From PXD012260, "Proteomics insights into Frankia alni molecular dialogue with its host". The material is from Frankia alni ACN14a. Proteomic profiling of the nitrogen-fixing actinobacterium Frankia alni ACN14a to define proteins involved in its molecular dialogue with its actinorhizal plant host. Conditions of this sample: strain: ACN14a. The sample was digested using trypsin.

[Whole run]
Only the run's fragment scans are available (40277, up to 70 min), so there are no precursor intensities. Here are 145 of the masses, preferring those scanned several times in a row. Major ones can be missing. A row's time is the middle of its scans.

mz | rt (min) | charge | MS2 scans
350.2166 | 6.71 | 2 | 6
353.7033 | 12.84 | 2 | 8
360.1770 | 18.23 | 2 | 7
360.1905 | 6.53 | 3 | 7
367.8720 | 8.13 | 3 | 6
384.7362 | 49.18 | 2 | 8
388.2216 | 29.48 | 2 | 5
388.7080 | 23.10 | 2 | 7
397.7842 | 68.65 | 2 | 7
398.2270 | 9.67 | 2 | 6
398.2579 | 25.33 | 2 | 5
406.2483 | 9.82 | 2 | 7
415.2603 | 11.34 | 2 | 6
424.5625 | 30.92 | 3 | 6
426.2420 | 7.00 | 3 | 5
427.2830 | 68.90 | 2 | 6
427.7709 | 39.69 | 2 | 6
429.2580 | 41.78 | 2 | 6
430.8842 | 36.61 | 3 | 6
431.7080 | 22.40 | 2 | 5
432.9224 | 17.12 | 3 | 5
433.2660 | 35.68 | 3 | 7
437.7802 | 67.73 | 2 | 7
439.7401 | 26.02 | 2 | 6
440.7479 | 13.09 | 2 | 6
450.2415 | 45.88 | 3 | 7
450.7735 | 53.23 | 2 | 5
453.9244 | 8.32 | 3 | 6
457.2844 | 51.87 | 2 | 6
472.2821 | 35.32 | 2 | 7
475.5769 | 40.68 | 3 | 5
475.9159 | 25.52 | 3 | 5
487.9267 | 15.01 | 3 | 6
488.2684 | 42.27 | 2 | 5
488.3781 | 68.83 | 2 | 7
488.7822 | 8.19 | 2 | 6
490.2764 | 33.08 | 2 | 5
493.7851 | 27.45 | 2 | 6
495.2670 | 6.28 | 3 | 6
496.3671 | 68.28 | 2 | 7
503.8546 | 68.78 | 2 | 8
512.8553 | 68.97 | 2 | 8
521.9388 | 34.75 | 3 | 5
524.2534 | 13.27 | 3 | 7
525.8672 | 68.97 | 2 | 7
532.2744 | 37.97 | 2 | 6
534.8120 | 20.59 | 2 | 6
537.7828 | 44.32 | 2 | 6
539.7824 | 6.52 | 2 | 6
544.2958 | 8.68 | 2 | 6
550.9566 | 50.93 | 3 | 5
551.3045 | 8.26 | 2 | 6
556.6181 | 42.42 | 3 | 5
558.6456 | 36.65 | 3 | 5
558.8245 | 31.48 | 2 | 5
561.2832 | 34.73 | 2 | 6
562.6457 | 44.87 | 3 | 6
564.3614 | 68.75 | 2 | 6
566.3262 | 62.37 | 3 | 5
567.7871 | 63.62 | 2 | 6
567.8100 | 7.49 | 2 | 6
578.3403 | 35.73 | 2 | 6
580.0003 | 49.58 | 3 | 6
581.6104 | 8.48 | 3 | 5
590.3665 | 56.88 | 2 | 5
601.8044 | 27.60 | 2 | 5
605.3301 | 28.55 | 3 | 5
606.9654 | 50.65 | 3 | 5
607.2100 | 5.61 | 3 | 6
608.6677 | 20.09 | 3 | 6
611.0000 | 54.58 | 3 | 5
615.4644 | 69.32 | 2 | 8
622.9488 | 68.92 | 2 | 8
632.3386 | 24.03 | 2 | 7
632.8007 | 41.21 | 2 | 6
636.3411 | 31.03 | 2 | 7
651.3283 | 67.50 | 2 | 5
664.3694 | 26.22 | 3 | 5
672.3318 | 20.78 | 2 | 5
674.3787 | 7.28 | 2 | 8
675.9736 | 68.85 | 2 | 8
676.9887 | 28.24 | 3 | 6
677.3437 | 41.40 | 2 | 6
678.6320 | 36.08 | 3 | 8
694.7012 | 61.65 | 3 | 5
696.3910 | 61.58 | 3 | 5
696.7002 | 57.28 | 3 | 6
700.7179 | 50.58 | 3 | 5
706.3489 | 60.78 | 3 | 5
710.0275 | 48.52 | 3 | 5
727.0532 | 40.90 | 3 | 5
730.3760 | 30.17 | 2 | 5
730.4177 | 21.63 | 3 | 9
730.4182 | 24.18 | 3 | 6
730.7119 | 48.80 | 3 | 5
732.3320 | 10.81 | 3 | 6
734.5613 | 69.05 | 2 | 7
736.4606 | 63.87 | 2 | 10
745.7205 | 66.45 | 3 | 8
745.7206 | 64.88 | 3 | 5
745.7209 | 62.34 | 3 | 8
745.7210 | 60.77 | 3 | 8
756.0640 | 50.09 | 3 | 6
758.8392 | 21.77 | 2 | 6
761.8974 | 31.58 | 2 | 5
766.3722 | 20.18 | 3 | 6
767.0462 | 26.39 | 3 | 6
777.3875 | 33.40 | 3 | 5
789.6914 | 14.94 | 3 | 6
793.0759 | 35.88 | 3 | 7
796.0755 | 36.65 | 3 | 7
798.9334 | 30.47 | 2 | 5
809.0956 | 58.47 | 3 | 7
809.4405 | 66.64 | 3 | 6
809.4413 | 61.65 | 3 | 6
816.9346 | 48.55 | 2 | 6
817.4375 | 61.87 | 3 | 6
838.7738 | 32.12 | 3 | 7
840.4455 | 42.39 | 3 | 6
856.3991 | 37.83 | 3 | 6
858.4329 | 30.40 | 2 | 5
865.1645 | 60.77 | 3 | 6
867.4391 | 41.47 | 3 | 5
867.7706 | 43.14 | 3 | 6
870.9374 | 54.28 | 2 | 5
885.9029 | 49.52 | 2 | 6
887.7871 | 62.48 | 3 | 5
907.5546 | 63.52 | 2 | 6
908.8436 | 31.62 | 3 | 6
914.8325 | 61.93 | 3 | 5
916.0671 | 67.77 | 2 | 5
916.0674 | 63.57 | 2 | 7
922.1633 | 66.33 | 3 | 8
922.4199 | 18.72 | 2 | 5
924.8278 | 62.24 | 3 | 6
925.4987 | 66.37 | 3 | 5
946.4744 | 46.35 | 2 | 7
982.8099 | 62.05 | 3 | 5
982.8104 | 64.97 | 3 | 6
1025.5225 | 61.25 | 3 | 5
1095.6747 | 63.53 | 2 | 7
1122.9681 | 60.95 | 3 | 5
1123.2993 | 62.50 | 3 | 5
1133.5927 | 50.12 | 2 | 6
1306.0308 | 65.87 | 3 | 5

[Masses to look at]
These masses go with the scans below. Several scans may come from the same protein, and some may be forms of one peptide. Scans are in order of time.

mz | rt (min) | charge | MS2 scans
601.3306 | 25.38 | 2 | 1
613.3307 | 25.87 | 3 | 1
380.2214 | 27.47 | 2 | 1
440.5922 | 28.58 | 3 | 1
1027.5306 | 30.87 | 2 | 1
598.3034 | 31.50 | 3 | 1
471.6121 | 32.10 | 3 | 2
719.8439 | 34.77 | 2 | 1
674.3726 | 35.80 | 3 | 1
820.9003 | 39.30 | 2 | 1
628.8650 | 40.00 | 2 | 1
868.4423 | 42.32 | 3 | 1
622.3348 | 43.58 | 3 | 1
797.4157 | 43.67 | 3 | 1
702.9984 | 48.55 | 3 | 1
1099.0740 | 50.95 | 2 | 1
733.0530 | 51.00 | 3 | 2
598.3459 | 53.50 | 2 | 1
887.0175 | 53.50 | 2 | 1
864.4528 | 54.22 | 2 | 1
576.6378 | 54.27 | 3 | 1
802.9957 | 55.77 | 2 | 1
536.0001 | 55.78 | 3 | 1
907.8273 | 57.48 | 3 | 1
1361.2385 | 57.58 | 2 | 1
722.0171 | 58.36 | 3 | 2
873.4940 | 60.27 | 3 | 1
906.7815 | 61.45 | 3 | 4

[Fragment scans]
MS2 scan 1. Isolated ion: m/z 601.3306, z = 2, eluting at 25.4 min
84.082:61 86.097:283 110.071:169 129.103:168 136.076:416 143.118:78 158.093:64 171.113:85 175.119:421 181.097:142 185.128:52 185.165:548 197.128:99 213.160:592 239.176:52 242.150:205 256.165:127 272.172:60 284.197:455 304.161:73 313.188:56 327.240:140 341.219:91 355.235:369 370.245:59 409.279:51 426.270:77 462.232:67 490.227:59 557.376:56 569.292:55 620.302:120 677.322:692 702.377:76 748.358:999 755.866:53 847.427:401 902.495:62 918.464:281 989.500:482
Fragment matches:
175.119 → y1
304.161 → y2
462.232 → y4
620.302 → y6
677.322 → y7
748.358 → y8
847.427 → y9
918.464 → y10
989.500 → y11
213.160 → b2
284.197 → b3
355.235 → b4
158.093 → y1-NH3
185.165 → a2
327.240 → a4
143.118 → internal-AV-CO
171.113 → internal-AV
185.128 → internal-LA
242.150 → internal-AAV
256.165 → internal-LAA
313.188 → internal-AAVA
86.097 → immonium L/I
What it could be:
- VLAAVAGGTGTER (near certain)

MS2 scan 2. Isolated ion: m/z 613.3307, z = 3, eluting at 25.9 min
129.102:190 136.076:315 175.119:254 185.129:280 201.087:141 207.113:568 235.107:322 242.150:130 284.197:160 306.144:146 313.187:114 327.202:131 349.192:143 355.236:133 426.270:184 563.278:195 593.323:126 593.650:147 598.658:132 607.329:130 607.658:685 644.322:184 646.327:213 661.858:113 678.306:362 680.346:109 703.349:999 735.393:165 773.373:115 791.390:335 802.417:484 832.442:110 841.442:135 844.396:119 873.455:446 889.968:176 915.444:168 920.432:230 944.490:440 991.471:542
Fragment matches:
175.119 → y1
644.322 → y6
773.373 → y7
844.396 → y8
915.444 → y9
841.442 → y16(2+)
349.192 → b6(2+)
661.858 → b13(2+)
735.393 → b14(2+)
832.442 → b16(2+)
680.346 → b6-NH3
607.329 → precursor-H2O(3+)
607.658 → precursor-NH3(3+)
What it could be:
- RTGRPEIIAAEGAFHGR (near certain)

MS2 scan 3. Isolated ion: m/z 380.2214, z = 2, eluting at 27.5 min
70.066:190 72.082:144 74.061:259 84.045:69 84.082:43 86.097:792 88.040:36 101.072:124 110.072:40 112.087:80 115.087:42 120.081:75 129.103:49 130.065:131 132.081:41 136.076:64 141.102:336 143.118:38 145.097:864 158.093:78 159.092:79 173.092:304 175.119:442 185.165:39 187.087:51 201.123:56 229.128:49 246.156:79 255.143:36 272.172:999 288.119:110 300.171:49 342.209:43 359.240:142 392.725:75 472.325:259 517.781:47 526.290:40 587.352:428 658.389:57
Fragment matches:
175.119 → y1
246.156 → y2
359.240 → y3
472.325 → y4
587.352 → y5
658.389 → y6
173.092 → b2
288.119 → b3
158.093 → y1-NH3
229.128 → y2-NH3
74.061 → a1
145.097 → a2
86.097 → immonium L/I
88.040 → immonium D
112.087 → immonium R-NH3
What it could be:
- TADLLAR (near certain)

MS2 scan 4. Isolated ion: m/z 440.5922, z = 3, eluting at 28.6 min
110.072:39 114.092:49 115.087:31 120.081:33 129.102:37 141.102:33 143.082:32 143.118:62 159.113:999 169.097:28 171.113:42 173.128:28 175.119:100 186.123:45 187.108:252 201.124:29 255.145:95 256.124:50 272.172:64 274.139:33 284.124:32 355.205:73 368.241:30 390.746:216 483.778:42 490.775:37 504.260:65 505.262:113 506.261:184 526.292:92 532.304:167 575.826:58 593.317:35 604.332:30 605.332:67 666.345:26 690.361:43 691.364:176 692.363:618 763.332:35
Fragment matches:
175.119 → y1
186.123 → y3(2+)
390.746 → y7(2+)
483.778 → y9(2+)
532.304 → y10(2+)
355.205 → y10(3+)
143.082 → b2
115.087 → a2
What it could be:
- AALPADPVGRPVR at M+1 (very likely)

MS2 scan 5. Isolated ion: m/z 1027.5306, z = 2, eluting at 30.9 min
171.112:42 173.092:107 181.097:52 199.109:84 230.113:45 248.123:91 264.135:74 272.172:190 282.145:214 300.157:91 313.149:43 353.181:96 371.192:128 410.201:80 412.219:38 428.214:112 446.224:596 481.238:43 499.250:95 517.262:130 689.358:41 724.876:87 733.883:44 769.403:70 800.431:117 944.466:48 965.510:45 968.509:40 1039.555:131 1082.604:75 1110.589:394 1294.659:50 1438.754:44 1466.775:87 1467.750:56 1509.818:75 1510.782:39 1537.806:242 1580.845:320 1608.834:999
Fragment matches:
248.123 → y3
446.224 → y5
517.262 → y6
944.466 → y11
173.092 → b2
800.431 → b8
968.509 → b10
1039.555 → b11
1110.589 → b12
1294.659 → b14
1466.775 → b16
733.883 → b16(2+)
1537.806 → b17
769.403 → b17(2+)
1608.834 → b18
230.113 → y3-H2O
428.214 → y5-H2O
499.250 → y6-H2O
313.149 → b4-H2O
412.219 → b5-H2O
689.358 → b15-H2O(2+)
724.876 → b16-H2O(2+)
1580.845 → a18
171.112 → internal-PT-CO
181.097 → internal-PT-H2O
199.109 → internal-PT
282.145 → internal-PTT-H2O
300.157 → internal-PTT
371.192 → internal-APTT
What it could be:
- TAASVVDRPAAAPSTAAAPTTAG (very likely)

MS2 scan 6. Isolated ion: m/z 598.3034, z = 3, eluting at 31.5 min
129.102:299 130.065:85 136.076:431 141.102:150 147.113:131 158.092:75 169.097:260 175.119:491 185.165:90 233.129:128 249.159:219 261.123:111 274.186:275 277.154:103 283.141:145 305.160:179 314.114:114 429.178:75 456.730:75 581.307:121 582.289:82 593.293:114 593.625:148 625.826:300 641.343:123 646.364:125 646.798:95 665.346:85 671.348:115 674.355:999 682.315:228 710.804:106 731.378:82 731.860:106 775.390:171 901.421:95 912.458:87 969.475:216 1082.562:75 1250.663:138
Fragment matches:
175.119 → y1
775.390 → y7
912.458 → y8
456.730 → y8(2+)
969.475 → y9
1082.562 → y10
1250.663 → y12
625.826 → y12(2+)
674.355 → y13(2+)
731.378 → y14(2+)
261.123 → b2
158.092 → y1-NH3
665.346 → y13-H2O(2+)
429.178 → b4-NH3
233.129 → a2
141.102 → internal-PA-CO
169.097 → internal-PA
283.141 → internal-PAN
136.076 → immonium Y
What it could be:
- YPANPPAIGHEETIGAR (near certain)

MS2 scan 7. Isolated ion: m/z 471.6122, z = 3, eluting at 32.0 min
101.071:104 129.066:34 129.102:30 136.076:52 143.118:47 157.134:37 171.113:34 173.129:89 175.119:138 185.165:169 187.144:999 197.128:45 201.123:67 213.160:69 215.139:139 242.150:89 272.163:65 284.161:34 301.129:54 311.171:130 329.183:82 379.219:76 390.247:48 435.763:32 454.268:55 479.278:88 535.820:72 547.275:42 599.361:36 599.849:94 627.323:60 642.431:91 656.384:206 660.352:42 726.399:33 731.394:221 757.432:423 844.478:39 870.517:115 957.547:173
Fragment matches:
175.119 → y1
599.361 → y5
656.384 → y6
379.219 → y7(2+)
870.517 → y8
435.763 → y8(2+)
957.547 → y9
479.278 → y9(2+)
535.820 → y10(2+)
599.849 → y12(2+)
215.139 → b2
272.163 → b3
197.128 → b2-H2O
187.144 → a2
129.066 → internal-GA
143.118 → internal-LG-CO
171.113 → internal-LG
173.129 → internal-LS-CO
201.123 → internal-LS
242.150 → internal-LGA
329.183 → internal-GALS
101.071 → immonium Q
What it could be:
- TLGALSITGQPAKR (near certain)

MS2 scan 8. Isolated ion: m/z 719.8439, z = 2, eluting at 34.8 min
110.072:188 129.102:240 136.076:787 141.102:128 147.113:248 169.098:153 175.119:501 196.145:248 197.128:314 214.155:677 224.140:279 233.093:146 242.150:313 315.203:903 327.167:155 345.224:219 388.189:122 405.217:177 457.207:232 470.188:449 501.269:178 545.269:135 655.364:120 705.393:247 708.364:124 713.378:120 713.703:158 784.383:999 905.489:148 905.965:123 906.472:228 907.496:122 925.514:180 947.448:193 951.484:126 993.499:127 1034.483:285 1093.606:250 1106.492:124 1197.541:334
Fragment matches:
147.113 → y1
315.203 → y3
501.269 → y5
784.383 → y8
947.448 → y9
1034.483 → y10
1197.541 → y11
242.150 → b2
405.217 → b3
129.102 → y1-H2O
224.140 → b2-H2O
388.189 → b3-NH3
1106.492 → b10-H2O
214.155 → a2
141.102 → internal-PA-CO
169.098 → internal-PA
470.188 → internal-PADAD
136.076 → immonium Y
What it could be:
- QLYSYPADADPAK (near certain)

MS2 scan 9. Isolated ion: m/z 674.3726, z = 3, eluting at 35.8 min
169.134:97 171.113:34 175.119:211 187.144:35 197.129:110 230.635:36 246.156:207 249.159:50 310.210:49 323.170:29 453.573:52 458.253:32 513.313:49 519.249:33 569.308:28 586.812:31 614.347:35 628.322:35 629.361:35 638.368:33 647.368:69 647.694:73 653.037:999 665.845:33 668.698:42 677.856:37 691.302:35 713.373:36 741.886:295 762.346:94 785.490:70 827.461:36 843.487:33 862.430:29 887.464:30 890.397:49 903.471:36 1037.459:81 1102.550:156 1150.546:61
Fragment matches:
175.119 → y1
785.490 → y7
653.037 → precursor-CH4SO(3+)
668.698 → precursor-NH3(3+)
What it could be:
- RDAVVM(ox)ATYGRPTISLVR (toss-up)

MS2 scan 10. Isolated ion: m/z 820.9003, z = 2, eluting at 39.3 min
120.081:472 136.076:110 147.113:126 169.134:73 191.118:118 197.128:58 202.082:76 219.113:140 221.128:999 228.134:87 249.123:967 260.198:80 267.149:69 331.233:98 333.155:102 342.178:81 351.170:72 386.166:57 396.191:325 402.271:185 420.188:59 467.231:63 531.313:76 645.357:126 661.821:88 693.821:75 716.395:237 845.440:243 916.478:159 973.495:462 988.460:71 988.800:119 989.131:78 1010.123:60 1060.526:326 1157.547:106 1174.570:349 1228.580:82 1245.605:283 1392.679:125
Fragment matches:
147.113 → y1
260.198 → y2
331.233 → y3
402.271 → y4
531.313 → y5
645.357 → y6
716.395 → y7
845.440 → y8
916.478 → y9
973.495 → y10
1060.526 → y11
1174.570 → y12
1245.605 → y13
1392.679 → y14
249.123 → b2
396.191 → b3
467.231 → b4
1157.547 → y12-NH3
1228.580 → y13-NH3
221.128 → a2
191.118 → internal-FA-CO
202.082 → internal-NS
219.113 → internal-FA
333.155 → internal-FAN
386.166 → internal-AEAN
420.188 → internal-FANS
120.081 → immonium F
What it could be:
- TFFANSGAEANEAAIK (near certain)

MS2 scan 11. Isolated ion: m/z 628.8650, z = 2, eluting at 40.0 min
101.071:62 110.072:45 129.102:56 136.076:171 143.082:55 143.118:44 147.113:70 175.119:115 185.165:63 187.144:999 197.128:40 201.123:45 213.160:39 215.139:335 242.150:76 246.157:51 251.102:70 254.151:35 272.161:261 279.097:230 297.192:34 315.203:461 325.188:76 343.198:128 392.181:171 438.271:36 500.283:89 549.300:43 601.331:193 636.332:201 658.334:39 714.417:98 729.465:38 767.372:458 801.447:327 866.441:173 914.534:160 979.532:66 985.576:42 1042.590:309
Relative to scan 7, the neutral mass is about 156.10 Da lighter. Recurring here: that scan's b2 and b3. Moved by the same mass: scan 7's y6 to 500.283 (y5 here), y8 to 714.417 (y7 here), y9 to 801.447 (y8 here).
Fragment matches:
147.113 → y1
315.203 → y3
500.283 → y5
601.331 → y6
714.417 → y7
801.447 → y8
914.534 → y9
985.576 → y10
1042.590 → y11
215.139 → b2
272.161 → b3
343.198 → b4
129.102 → y1-H2O
201.123 → y2-NH3
297.192 → y3-H2O
197.128 → b2-H2O
254.151 → b3-H2O
325.188 → b4-H2O
438.271 → b5-H2O
187.144 → a2
242.150 → internal-LGA
101.071 → immonium Q
What it could be:
- TLGALSITGQPAK (near certain)
Likely also present: YDLVMSATTTR/2 at m/z 629.31, with y1 175.119, b2 279.097, b3 392.181, y5 549.300, y6 636.332, y7 767.372, y8 866.441, y9 979.532

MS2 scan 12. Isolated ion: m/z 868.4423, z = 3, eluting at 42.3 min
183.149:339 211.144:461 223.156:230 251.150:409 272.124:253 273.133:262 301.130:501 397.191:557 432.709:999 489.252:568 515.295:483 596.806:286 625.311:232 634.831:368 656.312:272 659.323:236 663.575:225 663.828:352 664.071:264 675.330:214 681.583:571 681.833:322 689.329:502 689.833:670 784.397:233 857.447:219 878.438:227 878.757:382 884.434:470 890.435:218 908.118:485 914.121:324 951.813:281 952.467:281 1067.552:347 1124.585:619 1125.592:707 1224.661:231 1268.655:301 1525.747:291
Fragment matches: nothing assigned
What it could be: unassigned

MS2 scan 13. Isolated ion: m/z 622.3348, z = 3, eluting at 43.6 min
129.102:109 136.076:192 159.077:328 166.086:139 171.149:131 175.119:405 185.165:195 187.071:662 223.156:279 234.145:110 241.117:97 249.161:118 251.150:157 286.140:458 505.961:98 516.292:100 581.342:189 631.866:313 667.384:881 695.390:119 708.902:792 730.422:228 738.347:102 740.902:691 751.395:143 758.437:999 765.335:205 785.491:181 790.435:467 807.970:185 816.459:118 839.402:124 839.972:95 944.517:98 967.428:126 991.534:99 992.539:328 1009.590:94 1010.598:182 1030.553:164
Fragment matches:
175.119 → y1
785.491 → y7
581.342 → y10(2+)
631.866 → y11(2+)
667.384 → y12(2+)
740.902 → y13(2+)
790.435 → y14(2+)
839.972 → y15(2+)
187.071 → b2
286.140 → b3
708.902 → y13-CH4SO(2+)
758.437 → y14-CH4SO(2+)
807.970 → y15-CH4SO(2+)
159.077 → a2
136.076 → immonium Y
What it could be:
- DAVVM(ox)ATYGRPTISLVR (near certain)

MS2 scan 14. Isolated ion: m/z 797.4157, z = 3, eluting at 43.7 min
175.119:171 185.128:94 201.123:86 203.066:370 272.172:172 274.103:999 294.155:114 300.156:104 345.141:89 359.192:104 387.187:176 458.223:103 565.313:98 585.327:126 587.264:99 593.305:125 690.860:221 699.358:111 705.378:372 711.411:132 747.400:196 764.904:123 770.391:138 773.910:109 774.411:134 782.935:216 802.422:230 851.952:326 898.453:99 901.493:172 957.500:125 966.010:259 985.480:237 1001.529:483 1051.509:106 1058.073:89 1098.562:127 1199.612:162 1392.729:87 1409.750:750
Fragment matches: nothing assigned
What it could be: unassigned

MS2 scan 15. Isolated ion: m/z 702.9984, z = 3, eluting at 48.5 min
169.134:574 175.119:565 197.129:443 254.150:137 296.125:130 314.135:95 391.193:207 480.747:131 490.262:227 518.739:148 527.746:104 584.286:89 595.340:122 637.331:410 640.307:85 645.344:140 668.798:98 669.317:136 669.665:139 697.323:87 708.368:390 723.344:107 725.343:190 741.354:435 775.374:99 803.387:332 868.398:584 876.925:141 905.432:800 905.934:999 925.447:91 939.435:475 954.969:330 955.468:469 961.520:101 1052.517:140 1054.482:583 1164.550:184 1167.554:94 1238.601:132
Fragment matches: nothing assigned
What it could be: no reliable match

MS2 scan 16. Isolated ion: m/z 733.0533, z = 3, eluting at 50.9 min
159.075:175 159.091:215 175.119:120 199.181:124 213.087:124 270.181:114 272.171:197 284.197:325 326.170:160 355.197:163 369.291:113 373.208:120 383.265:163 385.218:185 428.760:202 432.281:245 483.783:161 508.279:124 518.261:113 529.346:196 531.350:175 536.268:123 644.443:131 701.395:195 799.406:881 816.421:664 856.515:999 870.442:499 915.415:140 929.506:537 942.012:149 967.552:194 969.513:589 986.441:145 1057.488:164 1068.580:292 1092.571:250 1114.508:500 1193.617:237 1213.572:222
Fragment matches:
432.281 → y4
531.350 → y5
644.443 → y6
856.515 → y8
428.760 → y8(2+)
159.075 → b2
915.415 → b8
986.441 → b9
1057.488 → b10
1114.508 → b11
1213.572 → b12
967.552 → y9-NH3
483.783 → y9-H2O(2+)
326.170 → internal-PDI
159.091 → immonium W
What it could be:
- TGSWFAHQAAGVQPDIVTLAK (near certain)

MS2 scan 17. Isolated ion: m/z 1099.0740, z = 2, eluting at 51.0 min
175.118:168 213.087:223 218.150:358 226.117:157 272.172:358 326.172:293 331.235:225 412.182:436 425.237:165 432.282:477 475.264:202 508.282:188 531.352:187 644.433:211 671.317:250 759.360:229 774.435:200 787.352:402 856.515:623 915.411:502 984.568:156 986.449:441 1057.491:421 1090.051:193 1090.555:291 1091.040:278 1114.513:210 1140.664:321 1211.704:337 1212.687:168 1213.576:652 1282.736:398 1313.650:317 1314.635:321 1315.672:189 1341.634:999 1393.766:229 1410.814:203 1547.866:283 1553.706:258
Same neutral mass as scan 16, in a different charge state and at about the same time. Shared peaks include that scan's b9, b10, b11, b12, y4, y5, y6 and y8.
Fragment matches:
218.150 → y2
331.235 → y3
432.282 → y4
531.352 → y5
644.433 → y6
856.515 → y8
984.568 → y9
1140.664 → y11
1211.704 → y12
1282.736 → y13
1410.814 → y14
1547.866 → y15
774.435 → y15(2+)
787.352 → b7
915.411 → b8
986.449 → b9
1057.491 → b10
1114.513 → b11
1213.576 → b12
1341.634 → b13
671.317 → b13(2+)
1553.706 → b15
1393.766 → y14-NH3
759.360 → a7
1090.051 → precursor-H2O(2+)
1090.555 → precursor-NH3(2+)
213.087 → internal-PD
226.117 → internal-QP
326.172 → internal-PDI
425.237 → internal-PDIV
What it could be:
- TGSWFAHQAAGVQPDIVTLAK (near certain)

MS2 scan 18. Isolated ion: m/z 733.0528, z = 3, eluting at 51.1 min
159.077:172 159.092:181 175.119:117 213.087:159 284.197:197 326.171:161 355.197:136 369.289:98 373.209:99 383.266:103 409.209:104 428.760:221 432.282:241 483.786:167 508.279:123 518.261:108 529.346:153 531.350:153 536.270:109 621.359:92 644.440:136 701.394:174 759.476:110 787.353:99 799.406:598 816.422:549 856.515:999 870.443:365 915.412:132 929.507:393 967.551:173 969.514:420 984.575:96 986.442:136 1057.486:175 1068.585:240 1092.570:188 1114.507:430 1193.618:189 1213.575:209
Same precursor as scan 16 and at about the same time. The peaks in common include that scan's b10, b11, b12, y4, y5, y6, y8 and y8(2+).
Fragment matches:
432.282 → y4
531.350 → y5
644.440 → y6
856.515 → y8
428.760 → y8(2+)
984.575 → y9
159.077 → b2
787.353 → b7
915.412 → b8
986.442 → b9
1057.486 → b10
1114.507 → b11
1213.575 → b12
967.551 → y9-NH3
483.786 → y9-H2O(2+)
213.087 → internal-PD
326.171 → internal-PDI
159.092 → immonium W
What it could be:
- TGSWFAHQAAGVQPDIVTLAK (near certain)

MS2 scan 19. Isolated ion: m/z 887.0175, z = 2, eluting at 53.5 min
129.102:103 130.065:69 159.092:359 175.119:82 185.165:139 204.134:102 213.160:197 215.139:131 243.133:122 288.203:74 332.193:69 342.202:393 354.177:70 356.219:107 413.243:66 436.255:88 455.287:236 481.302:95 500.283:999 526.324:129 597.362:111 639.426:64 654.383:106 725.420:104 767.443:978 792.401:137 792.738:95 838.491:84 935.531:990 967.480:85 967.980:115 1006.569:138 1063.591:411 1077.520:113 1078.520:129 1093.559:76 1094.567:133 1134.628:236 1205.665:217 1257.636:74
Fragment matches:
332.193 → y4
500.283 → y6
767.443 → y9
935.531 → y11
1006.569 → y12
1063.591 → y13
1134.628 → y14
1205.665 → y15
213.160 → b2
342.202 → b3
455.287 → b4
129.102 → y1-H2O
185.165 → a2
215.139 → internal-EL-CO
243.133 → internal-EL
354.177 → internal-PAGGA
356.219 → internal-ELL
436.255 → internal-PAPGL
What it could be:
- LVELLAAGAPAPGLPAGGAK (near certain)

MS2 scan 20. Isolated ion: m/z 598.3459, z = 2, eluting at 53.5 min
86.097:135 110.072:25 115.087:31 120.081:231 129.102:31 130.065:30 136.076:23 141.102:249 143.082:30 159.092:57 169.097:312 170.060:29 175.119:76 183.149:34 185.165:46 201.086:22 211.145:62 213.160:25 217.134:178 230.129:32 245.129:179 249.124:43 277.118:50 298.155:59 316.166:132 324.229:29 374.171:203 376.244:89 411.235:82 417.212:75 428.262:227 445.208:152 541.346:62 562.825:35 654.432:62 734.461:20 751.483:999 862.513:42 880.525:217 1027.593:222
Fragment matches:
175.119 → y1
428.262 → y4
541.346 → y5
654.432 → y6
751.483 → y7
376.244 → y7(2+)
880.525 → y8
1027.593 → y9
562.825 → y10(2+)
169.097 → b2
316.166 → b3
445.208 → b4
411.235 → y4-NH3
734.461 → y7-NH3
862.513 → y8-H2O
298.155 → b3-H2O
141.102 → a2
417.212 → a4
183.149 → internal-PL-CO
211.145 → internal-PL
217.134 → internal-PF-CO
245.129 → internal-PF
249.124 → internal-FE-CO
277.118 → internal-FE
324.229 → internal-PLL
374.171 → internal-PFE
86.097 → immonium L/I
120.081 → immonium F
What it could be:
- APFEPLLPGVR (near certain)

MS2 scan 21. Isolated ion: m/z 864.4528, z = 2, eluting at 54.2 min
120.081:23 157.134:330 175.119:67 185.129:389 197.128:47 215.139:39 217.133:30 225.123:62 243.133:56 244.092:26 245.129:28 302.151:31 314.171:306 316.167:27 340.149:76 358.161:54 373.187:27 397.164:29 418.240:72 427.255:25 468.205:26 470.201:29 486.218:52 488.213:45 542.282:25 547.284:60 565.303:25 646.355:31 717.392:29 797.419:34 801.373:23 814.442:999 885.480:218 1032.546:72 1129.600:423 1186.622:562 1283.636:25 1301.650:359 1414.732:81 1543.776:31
Fragment matches:
175.119 → y1
418.240 → y4
547.284 → y5
646.355 → y6
717.392 → y7
814.442 → y8
885.480 → y9
1032.546 → y10
1129.600 → y11
565.303 → y11(2+)
1186.622 → y12
1301.650 → y13
1414.732 → y14
1543.776 → y15
185.129 → b2
314.171 → b3
427.255 → b4
542.282 → b5
797.419 → y8-NH3
1283.636 → y13-H2O
157.134 → a2
215.139 → internal-IE-CO
217.133 → internal-PF-CO
225.123 → internal-IE-H2O
243.133 → internal-IE
245.129 → internal-PF
302.151 → internal-GPF
316.167 → internal-PFA
340.149 → internal-ELD-H2O
358.161 → internal-ELD
373.187 → internal-GPFA
120.081 → immonium F
What it could be:
- AIELDGPFAPAVETAAR (near certain)

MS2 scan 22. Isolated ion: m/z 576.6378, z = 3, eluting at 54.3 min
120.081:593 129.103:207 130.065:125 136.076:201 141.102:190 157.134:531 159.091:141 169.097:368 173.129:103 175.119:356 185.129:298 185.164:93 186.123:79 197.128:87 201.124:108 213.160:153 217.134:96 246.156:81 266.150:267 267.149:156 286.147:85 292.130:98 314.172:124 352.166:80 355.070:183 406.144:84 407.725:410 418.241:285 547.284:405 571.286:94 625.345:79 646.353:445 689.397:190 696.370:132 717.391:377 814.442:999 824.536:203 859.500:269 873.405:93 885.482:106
Same neutral mass as scan 21, at another charge and at about the same time. Recurring here: that scan's b3, y1, y4, y5, y6, y7, y8 and y9.
Fragment matches:
175.119 → y1
246.156 → y2
418.241 → y4
547.284 → y5
646.353 → y6
717.391 → y7
814.442 → y8
407.725 → y8(2+)
885.482 → y9
185.129 → b2
314.172 → b3
157.134 → a2
141.102 → internal-AP-CO
169.097 → internal-AP
120.081 → immonium F
What it could be:
- AIELDGPFAPAVETAAR (near certain)

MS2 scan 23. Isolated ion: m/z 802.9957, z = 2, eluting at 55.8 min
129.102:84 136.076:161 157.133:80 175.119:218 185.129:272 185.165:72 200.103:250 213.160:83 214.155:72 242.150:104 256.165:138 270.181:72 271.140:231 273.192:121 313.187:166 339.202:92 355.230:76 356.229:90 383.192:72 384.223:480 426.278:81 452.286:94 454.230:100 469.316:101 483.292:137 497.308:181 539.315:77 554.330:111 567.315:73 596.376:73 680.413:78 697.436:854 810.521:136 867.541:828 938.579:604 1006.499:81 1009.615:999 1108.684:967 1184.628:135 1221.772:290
Fragment matches:
175.119 → y1
697.436 → y7
810.521 → y8
867.541 → y9
938.579 → y10
1009.615 → y11
1108.684 → y12
1221.772 → y13
185.129 → b2
256.165 → b3
384.223 → b4
497.308 → b5
596.376 → b6
680.413 → y7-NH3
157.133 → a2
356.229 → a4
469.316 → a5
185.165 → internal-IV-CO
200.103 → internal-AQ
213.160 → internal-IV
214.155 → internal-QI-CO
242.150 → internal-QI
270.181 → internal-GVI
271.140 → internal-AAQ
313.187 → internal-AQI
339.202 → internal-AGIP
What it could be:
- LAAQIVAAGIPGVIGVR (near certain)

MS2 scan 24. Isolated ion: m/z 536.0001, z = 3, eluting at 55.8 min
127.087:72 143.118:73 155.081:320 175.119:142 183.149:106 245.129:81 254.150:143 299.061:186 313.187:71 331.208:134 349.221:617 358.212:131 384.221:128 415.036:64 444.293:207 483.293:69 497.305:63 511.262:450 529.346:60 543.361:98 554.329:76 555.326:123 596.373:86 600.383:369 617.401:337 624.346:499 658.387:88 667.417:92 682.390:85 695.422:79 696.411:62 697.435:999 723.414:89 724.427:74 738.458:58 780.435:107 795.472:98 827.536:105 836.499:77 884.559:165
Fragment matches:
175.119 → y1
331.208 → y3
444.293 → y4
543.361 → y5
600.383 → y6
697.435 → y7
349.221 → y7(2+)
384.221 → b4
497.305 → b5
596.373 → b6
667.417 → b7
795.472 → b9
127.087 → internal-PG-CO
155.081 → internal-PG
254.150 → internal-PGV
313.187 → internal-AQI
What it could be:
- LAAQIVAAGIPGVIGVR at M+1 (near certain)

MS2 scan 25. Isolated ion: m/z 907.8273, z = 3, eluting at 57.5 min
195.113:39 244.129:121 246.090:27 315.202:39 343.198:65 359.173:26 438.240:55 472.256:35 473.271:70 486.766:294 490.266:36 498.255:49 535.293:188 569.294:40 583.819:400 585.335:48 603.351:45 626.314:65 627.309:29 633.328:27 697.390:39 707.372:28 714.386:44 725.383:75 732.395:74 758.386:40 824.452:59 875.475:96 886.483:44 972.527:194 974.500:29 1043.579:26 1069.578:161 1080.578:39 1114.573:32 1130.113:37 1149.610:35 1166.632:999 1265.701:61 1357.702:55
Fragment matches:
875.475 → y8
438.240 → y8(2+)
972.527 → y9
486.766 → y9(2+)
1069.578 → y10
535.293 → y10(2+)
1166.632 → y11
583.819 → y11(2+)
1265.701 → y12
244.129 → b3
343.198 → b4
490.266 → b5
603.351 → b6
732.395 → b7
1043.579 → b10
1357.702 → b14
1149.610 → y11-NH3
472.256 → b5-H2O
585.335 → b6-H2O
714.386 → b7-H2O
315.202 → a4
195.113 → internal-PP
498.255 → internal-PTLGE
569.294 → internal-PTLGEA
What it could be:
- TAAVFLEPTLGEAGVVPPPPGYLAQAR (very likely)

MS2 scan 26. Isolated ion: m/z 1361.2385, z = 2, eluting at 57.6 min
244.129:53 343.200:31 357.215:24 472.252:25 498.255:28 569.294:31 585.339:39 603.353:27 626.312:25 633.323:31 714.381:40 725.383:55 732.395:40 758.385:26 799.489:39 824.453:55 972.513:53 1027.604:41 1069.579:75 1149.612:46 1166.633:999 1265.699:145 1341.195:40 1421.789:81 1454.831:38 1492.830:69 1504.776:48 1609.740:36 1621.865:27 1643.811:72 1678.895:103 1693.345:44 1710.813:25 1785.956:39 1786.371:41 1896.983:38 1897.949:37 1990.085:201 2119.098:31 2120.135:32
The same neutral mass as scan 25, in a different charge state and at about the same time. Shared peaks include scan 25's b3, b4, b6, b7, y10, y11 and y12.
Fragment matches:
1069.579 → y10
1166.633 → y11
1265.699 → y12
1421.789 → y14
1492.830 → y15
1621.865 → y16
1678.895 → y17
1990.085 → y20
2119.098 → y21
244.129 → b3
343.200 → b4
603.353 → b6
732.395 → b7
1149.612 → y11-NH3
472.252 → b5-H2O
585.339 → b6-H2O
714.381 → b7-H2O
498.255 → internal-PTLGE
569.294 → internal-PTLGEA
What it could be:
- TAAVFLEPTLGEAGVVPPPPGYLAQAR (very likely)

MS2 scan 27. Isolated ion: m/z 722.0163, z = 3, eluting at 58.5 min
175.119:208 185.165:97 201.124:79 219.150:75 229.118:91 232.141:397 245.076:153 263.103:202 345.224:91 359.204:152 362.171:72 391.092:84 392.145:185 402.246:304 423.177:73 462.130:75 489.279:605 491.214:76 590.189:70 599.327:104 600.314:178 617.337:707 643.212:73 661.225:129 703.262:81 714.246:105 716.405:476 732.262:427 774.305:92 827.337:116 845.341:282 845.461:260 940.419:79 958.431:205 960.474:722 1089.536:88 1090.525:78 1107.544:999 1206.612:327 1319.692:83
Fragment matches:
175.119 → y1
232.141 → y2
345.224 → y3
402.246 → y4
489.279 → y5
617.337 → y6
716.405 → y7
960.474 → y9
1107.544 → y10
1206.612 → y11
1319.692 → y12
661.225 → b7
732.262 → b8
845.341 → b9
958.431 → b10
599.327 → y6-H2O
600.314 → y6-NH3
1089.536 → y10-H2O
1090.525 → y10-NH3
643.212 → b7-H2O
714.246 → b8-H2O
827.337 → b9-H2O
940.419 → b10-H2O
201.124 → internal-EV-CO
229.118 → internal-EV
245.076 → internal-DE
263.103 → internal-FD
362.171 → internal-VFD
391.092 → internal-C(cam)DD
392.145 → internal-FDE
462.130 → internal-AC(cam)DD
491.214 → internal-VFDE
What it could be:
- AAC(cam)DDAGALLVFDEVQSGIGR (near certain)

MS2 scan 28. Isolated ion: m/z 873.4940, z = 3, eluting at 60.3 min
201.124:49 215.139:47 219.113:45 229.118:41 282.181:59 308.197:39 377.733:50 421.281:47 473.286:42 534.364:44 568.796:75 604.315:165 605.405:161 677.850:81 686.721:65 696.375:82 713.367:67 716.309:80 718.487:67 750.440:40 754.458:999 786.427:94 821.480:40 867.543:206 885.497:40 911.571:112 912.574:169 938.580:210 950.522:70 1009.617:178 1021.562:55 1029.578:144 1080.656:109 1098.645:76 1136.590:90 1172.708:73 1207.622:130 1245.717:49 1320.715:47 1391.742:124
Fragment matches:
473.286 → y5
754.458 → y8
377.733 → y8(2+)
867.543 → y9
938.580 → y10
1009.617 → y11
1080.656 → y12
282.181 → b3
605.405 → b6
718.487 → b7
1320.715 → b13
1391.742 → b14
215.139 → internal-LT
219.113 → internal-AF
308.197 → internal-PPL
421.281 → internal-PPLI
534.364 → internal-PPLIL
What it could be:
- LAPPLILTDAEADAFAAALPAIVGAAR (very likely)

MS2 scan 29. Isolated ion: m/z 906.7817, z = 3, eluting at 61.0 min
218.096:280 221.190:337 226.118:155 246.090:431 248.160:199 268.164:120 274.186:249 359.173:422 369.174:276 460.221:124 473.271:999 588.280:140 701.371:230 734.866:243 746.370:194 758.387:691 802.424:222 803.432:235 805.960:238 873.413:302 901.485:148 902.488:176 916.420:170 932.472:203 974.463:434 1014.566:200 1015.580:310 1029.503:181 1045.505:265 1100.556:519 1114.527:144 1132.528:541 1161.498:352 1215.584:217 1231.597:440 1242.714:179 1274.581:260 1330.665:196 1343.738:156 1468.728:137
Fragment matches: nothing assigned
What it could be: not identified
Several fragments fit a peptide of similar m/z: NMITGAAQMDGAILVVSATDGPMPQTK/3 at m/z 906.45, with b2 246.090, y2 248.160, b3 359.173, b4 460.221, y4 473.271, b6 588.280, y7 758.387, y8 873.413, y9 974.463, y10 1045.505, y11 1132.528, b12 1161.498, y12 1231.597, b13 1274.581, y13 1330.665

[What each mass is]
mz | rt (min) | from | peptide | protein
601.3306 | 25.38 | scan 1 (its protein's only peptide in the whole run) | VLAAVAGGTGTER | mobA (rests on one peptide)
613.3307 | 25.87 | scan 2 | RTGRPEIIAAEGAFHGR | argD
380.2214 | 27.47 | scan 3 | TADLLAR | argD
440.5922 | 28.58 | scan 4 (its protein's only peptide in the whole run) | AALPADPVGRPVR at M+1 | mobA (rests on one peptide)
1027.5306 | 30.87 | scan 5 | TAASVVDRPAAAPSTAAAPTTAG | Cobalt transporter (Q0RFS7)
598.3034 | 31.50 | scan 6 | YPANPPAIGHEETIGAR | Cobalt transporter (Q0RFS7)
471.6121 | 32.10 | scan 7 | TLGALSITGQPAKR | argD
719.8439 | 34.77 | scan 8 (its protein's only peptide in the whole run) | QLYSYPADADPAK | ABC-type transport system, membrane component (Q0RH10) (rests on one peptide)
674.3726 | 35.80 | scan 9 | RDAVVM(ox)ATYGRPTISLVR (only a guess) | argD, if the peptide is right
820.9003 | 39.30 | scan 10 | TFFANSGAEANEAAIK | argD
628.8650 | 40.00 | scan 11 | TLGALSITGQPAK | argD
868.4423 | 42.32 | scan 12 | unknown | -
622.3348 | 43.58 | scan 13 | DAVVM(ox)ATYGRPTISLVR | argD
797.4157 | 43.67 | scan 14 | unknown | -
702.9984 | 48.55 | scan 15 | unknown | -
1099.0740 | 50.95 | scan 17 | TGSWFAHQAAGVQPDIVTLAK | argD
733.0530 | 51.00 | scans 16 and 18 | TGSWFAHQAAGVQPDIVTLAK | argD
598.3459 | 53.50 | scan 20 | APFEPLLPGVR | argD
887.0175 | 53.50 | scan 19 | LVELLAAGAPAPGLPAGGAK | argD
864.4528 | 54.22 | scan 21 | AIELDGPFAPAVETAAR | argD
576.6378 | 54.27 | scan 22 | AIELDGPFAPAVETAAR | argD
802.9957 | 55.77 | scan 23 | LAAQIVAAGIPGVIGVR | argD
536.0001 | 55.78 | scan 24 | LAAQIVAAGIPGVIGVR at M+1 | argD
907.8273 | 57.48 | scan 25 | TAAVFLEPTLGEAGVVPPPPGYLAQAR | argD
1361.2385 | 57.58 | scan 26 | TAAVFLEPTLGEAGVVPPPPGYLAQAR | argD
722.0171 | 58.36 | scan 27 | AAC(cam)DDAGALLVFDEVQSGIGR | argD
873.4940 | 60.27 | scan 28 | LAPPLILTDAEADAFAAALPAIVGAAR | argD
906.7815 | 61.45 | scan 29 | unknown | -

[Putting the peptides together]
- Scans 1 and 4: 2 peptides of Molybdopterin-guanine dinucleotide biosynthesis protein (Partial) (mobA, Q0RE03). These scans cover residues 29-41 and 140-152 of its 194 residues.
- Scans 2, 3, 7, 10, 11, 13, 16, 17, 18, 19, 20, 21, 22, 23, 24, 25, 26, 27 and 28: 14 peptides of Acetylornithine aminotransferase (argD, Q0RFA9). These scans cover residues 2-8, 10-26, 89-124, 128-169, 187-255, 318-334, 341-357 and 373-399 of its 413 residues. Scan 9 may belong here too.
- Scans 5 and 6: 2 peptides of Cobalt transporter (FRAAL5024, Q0RFS7). These scans cover residues 129-145 and 279-301 of its 301 residues.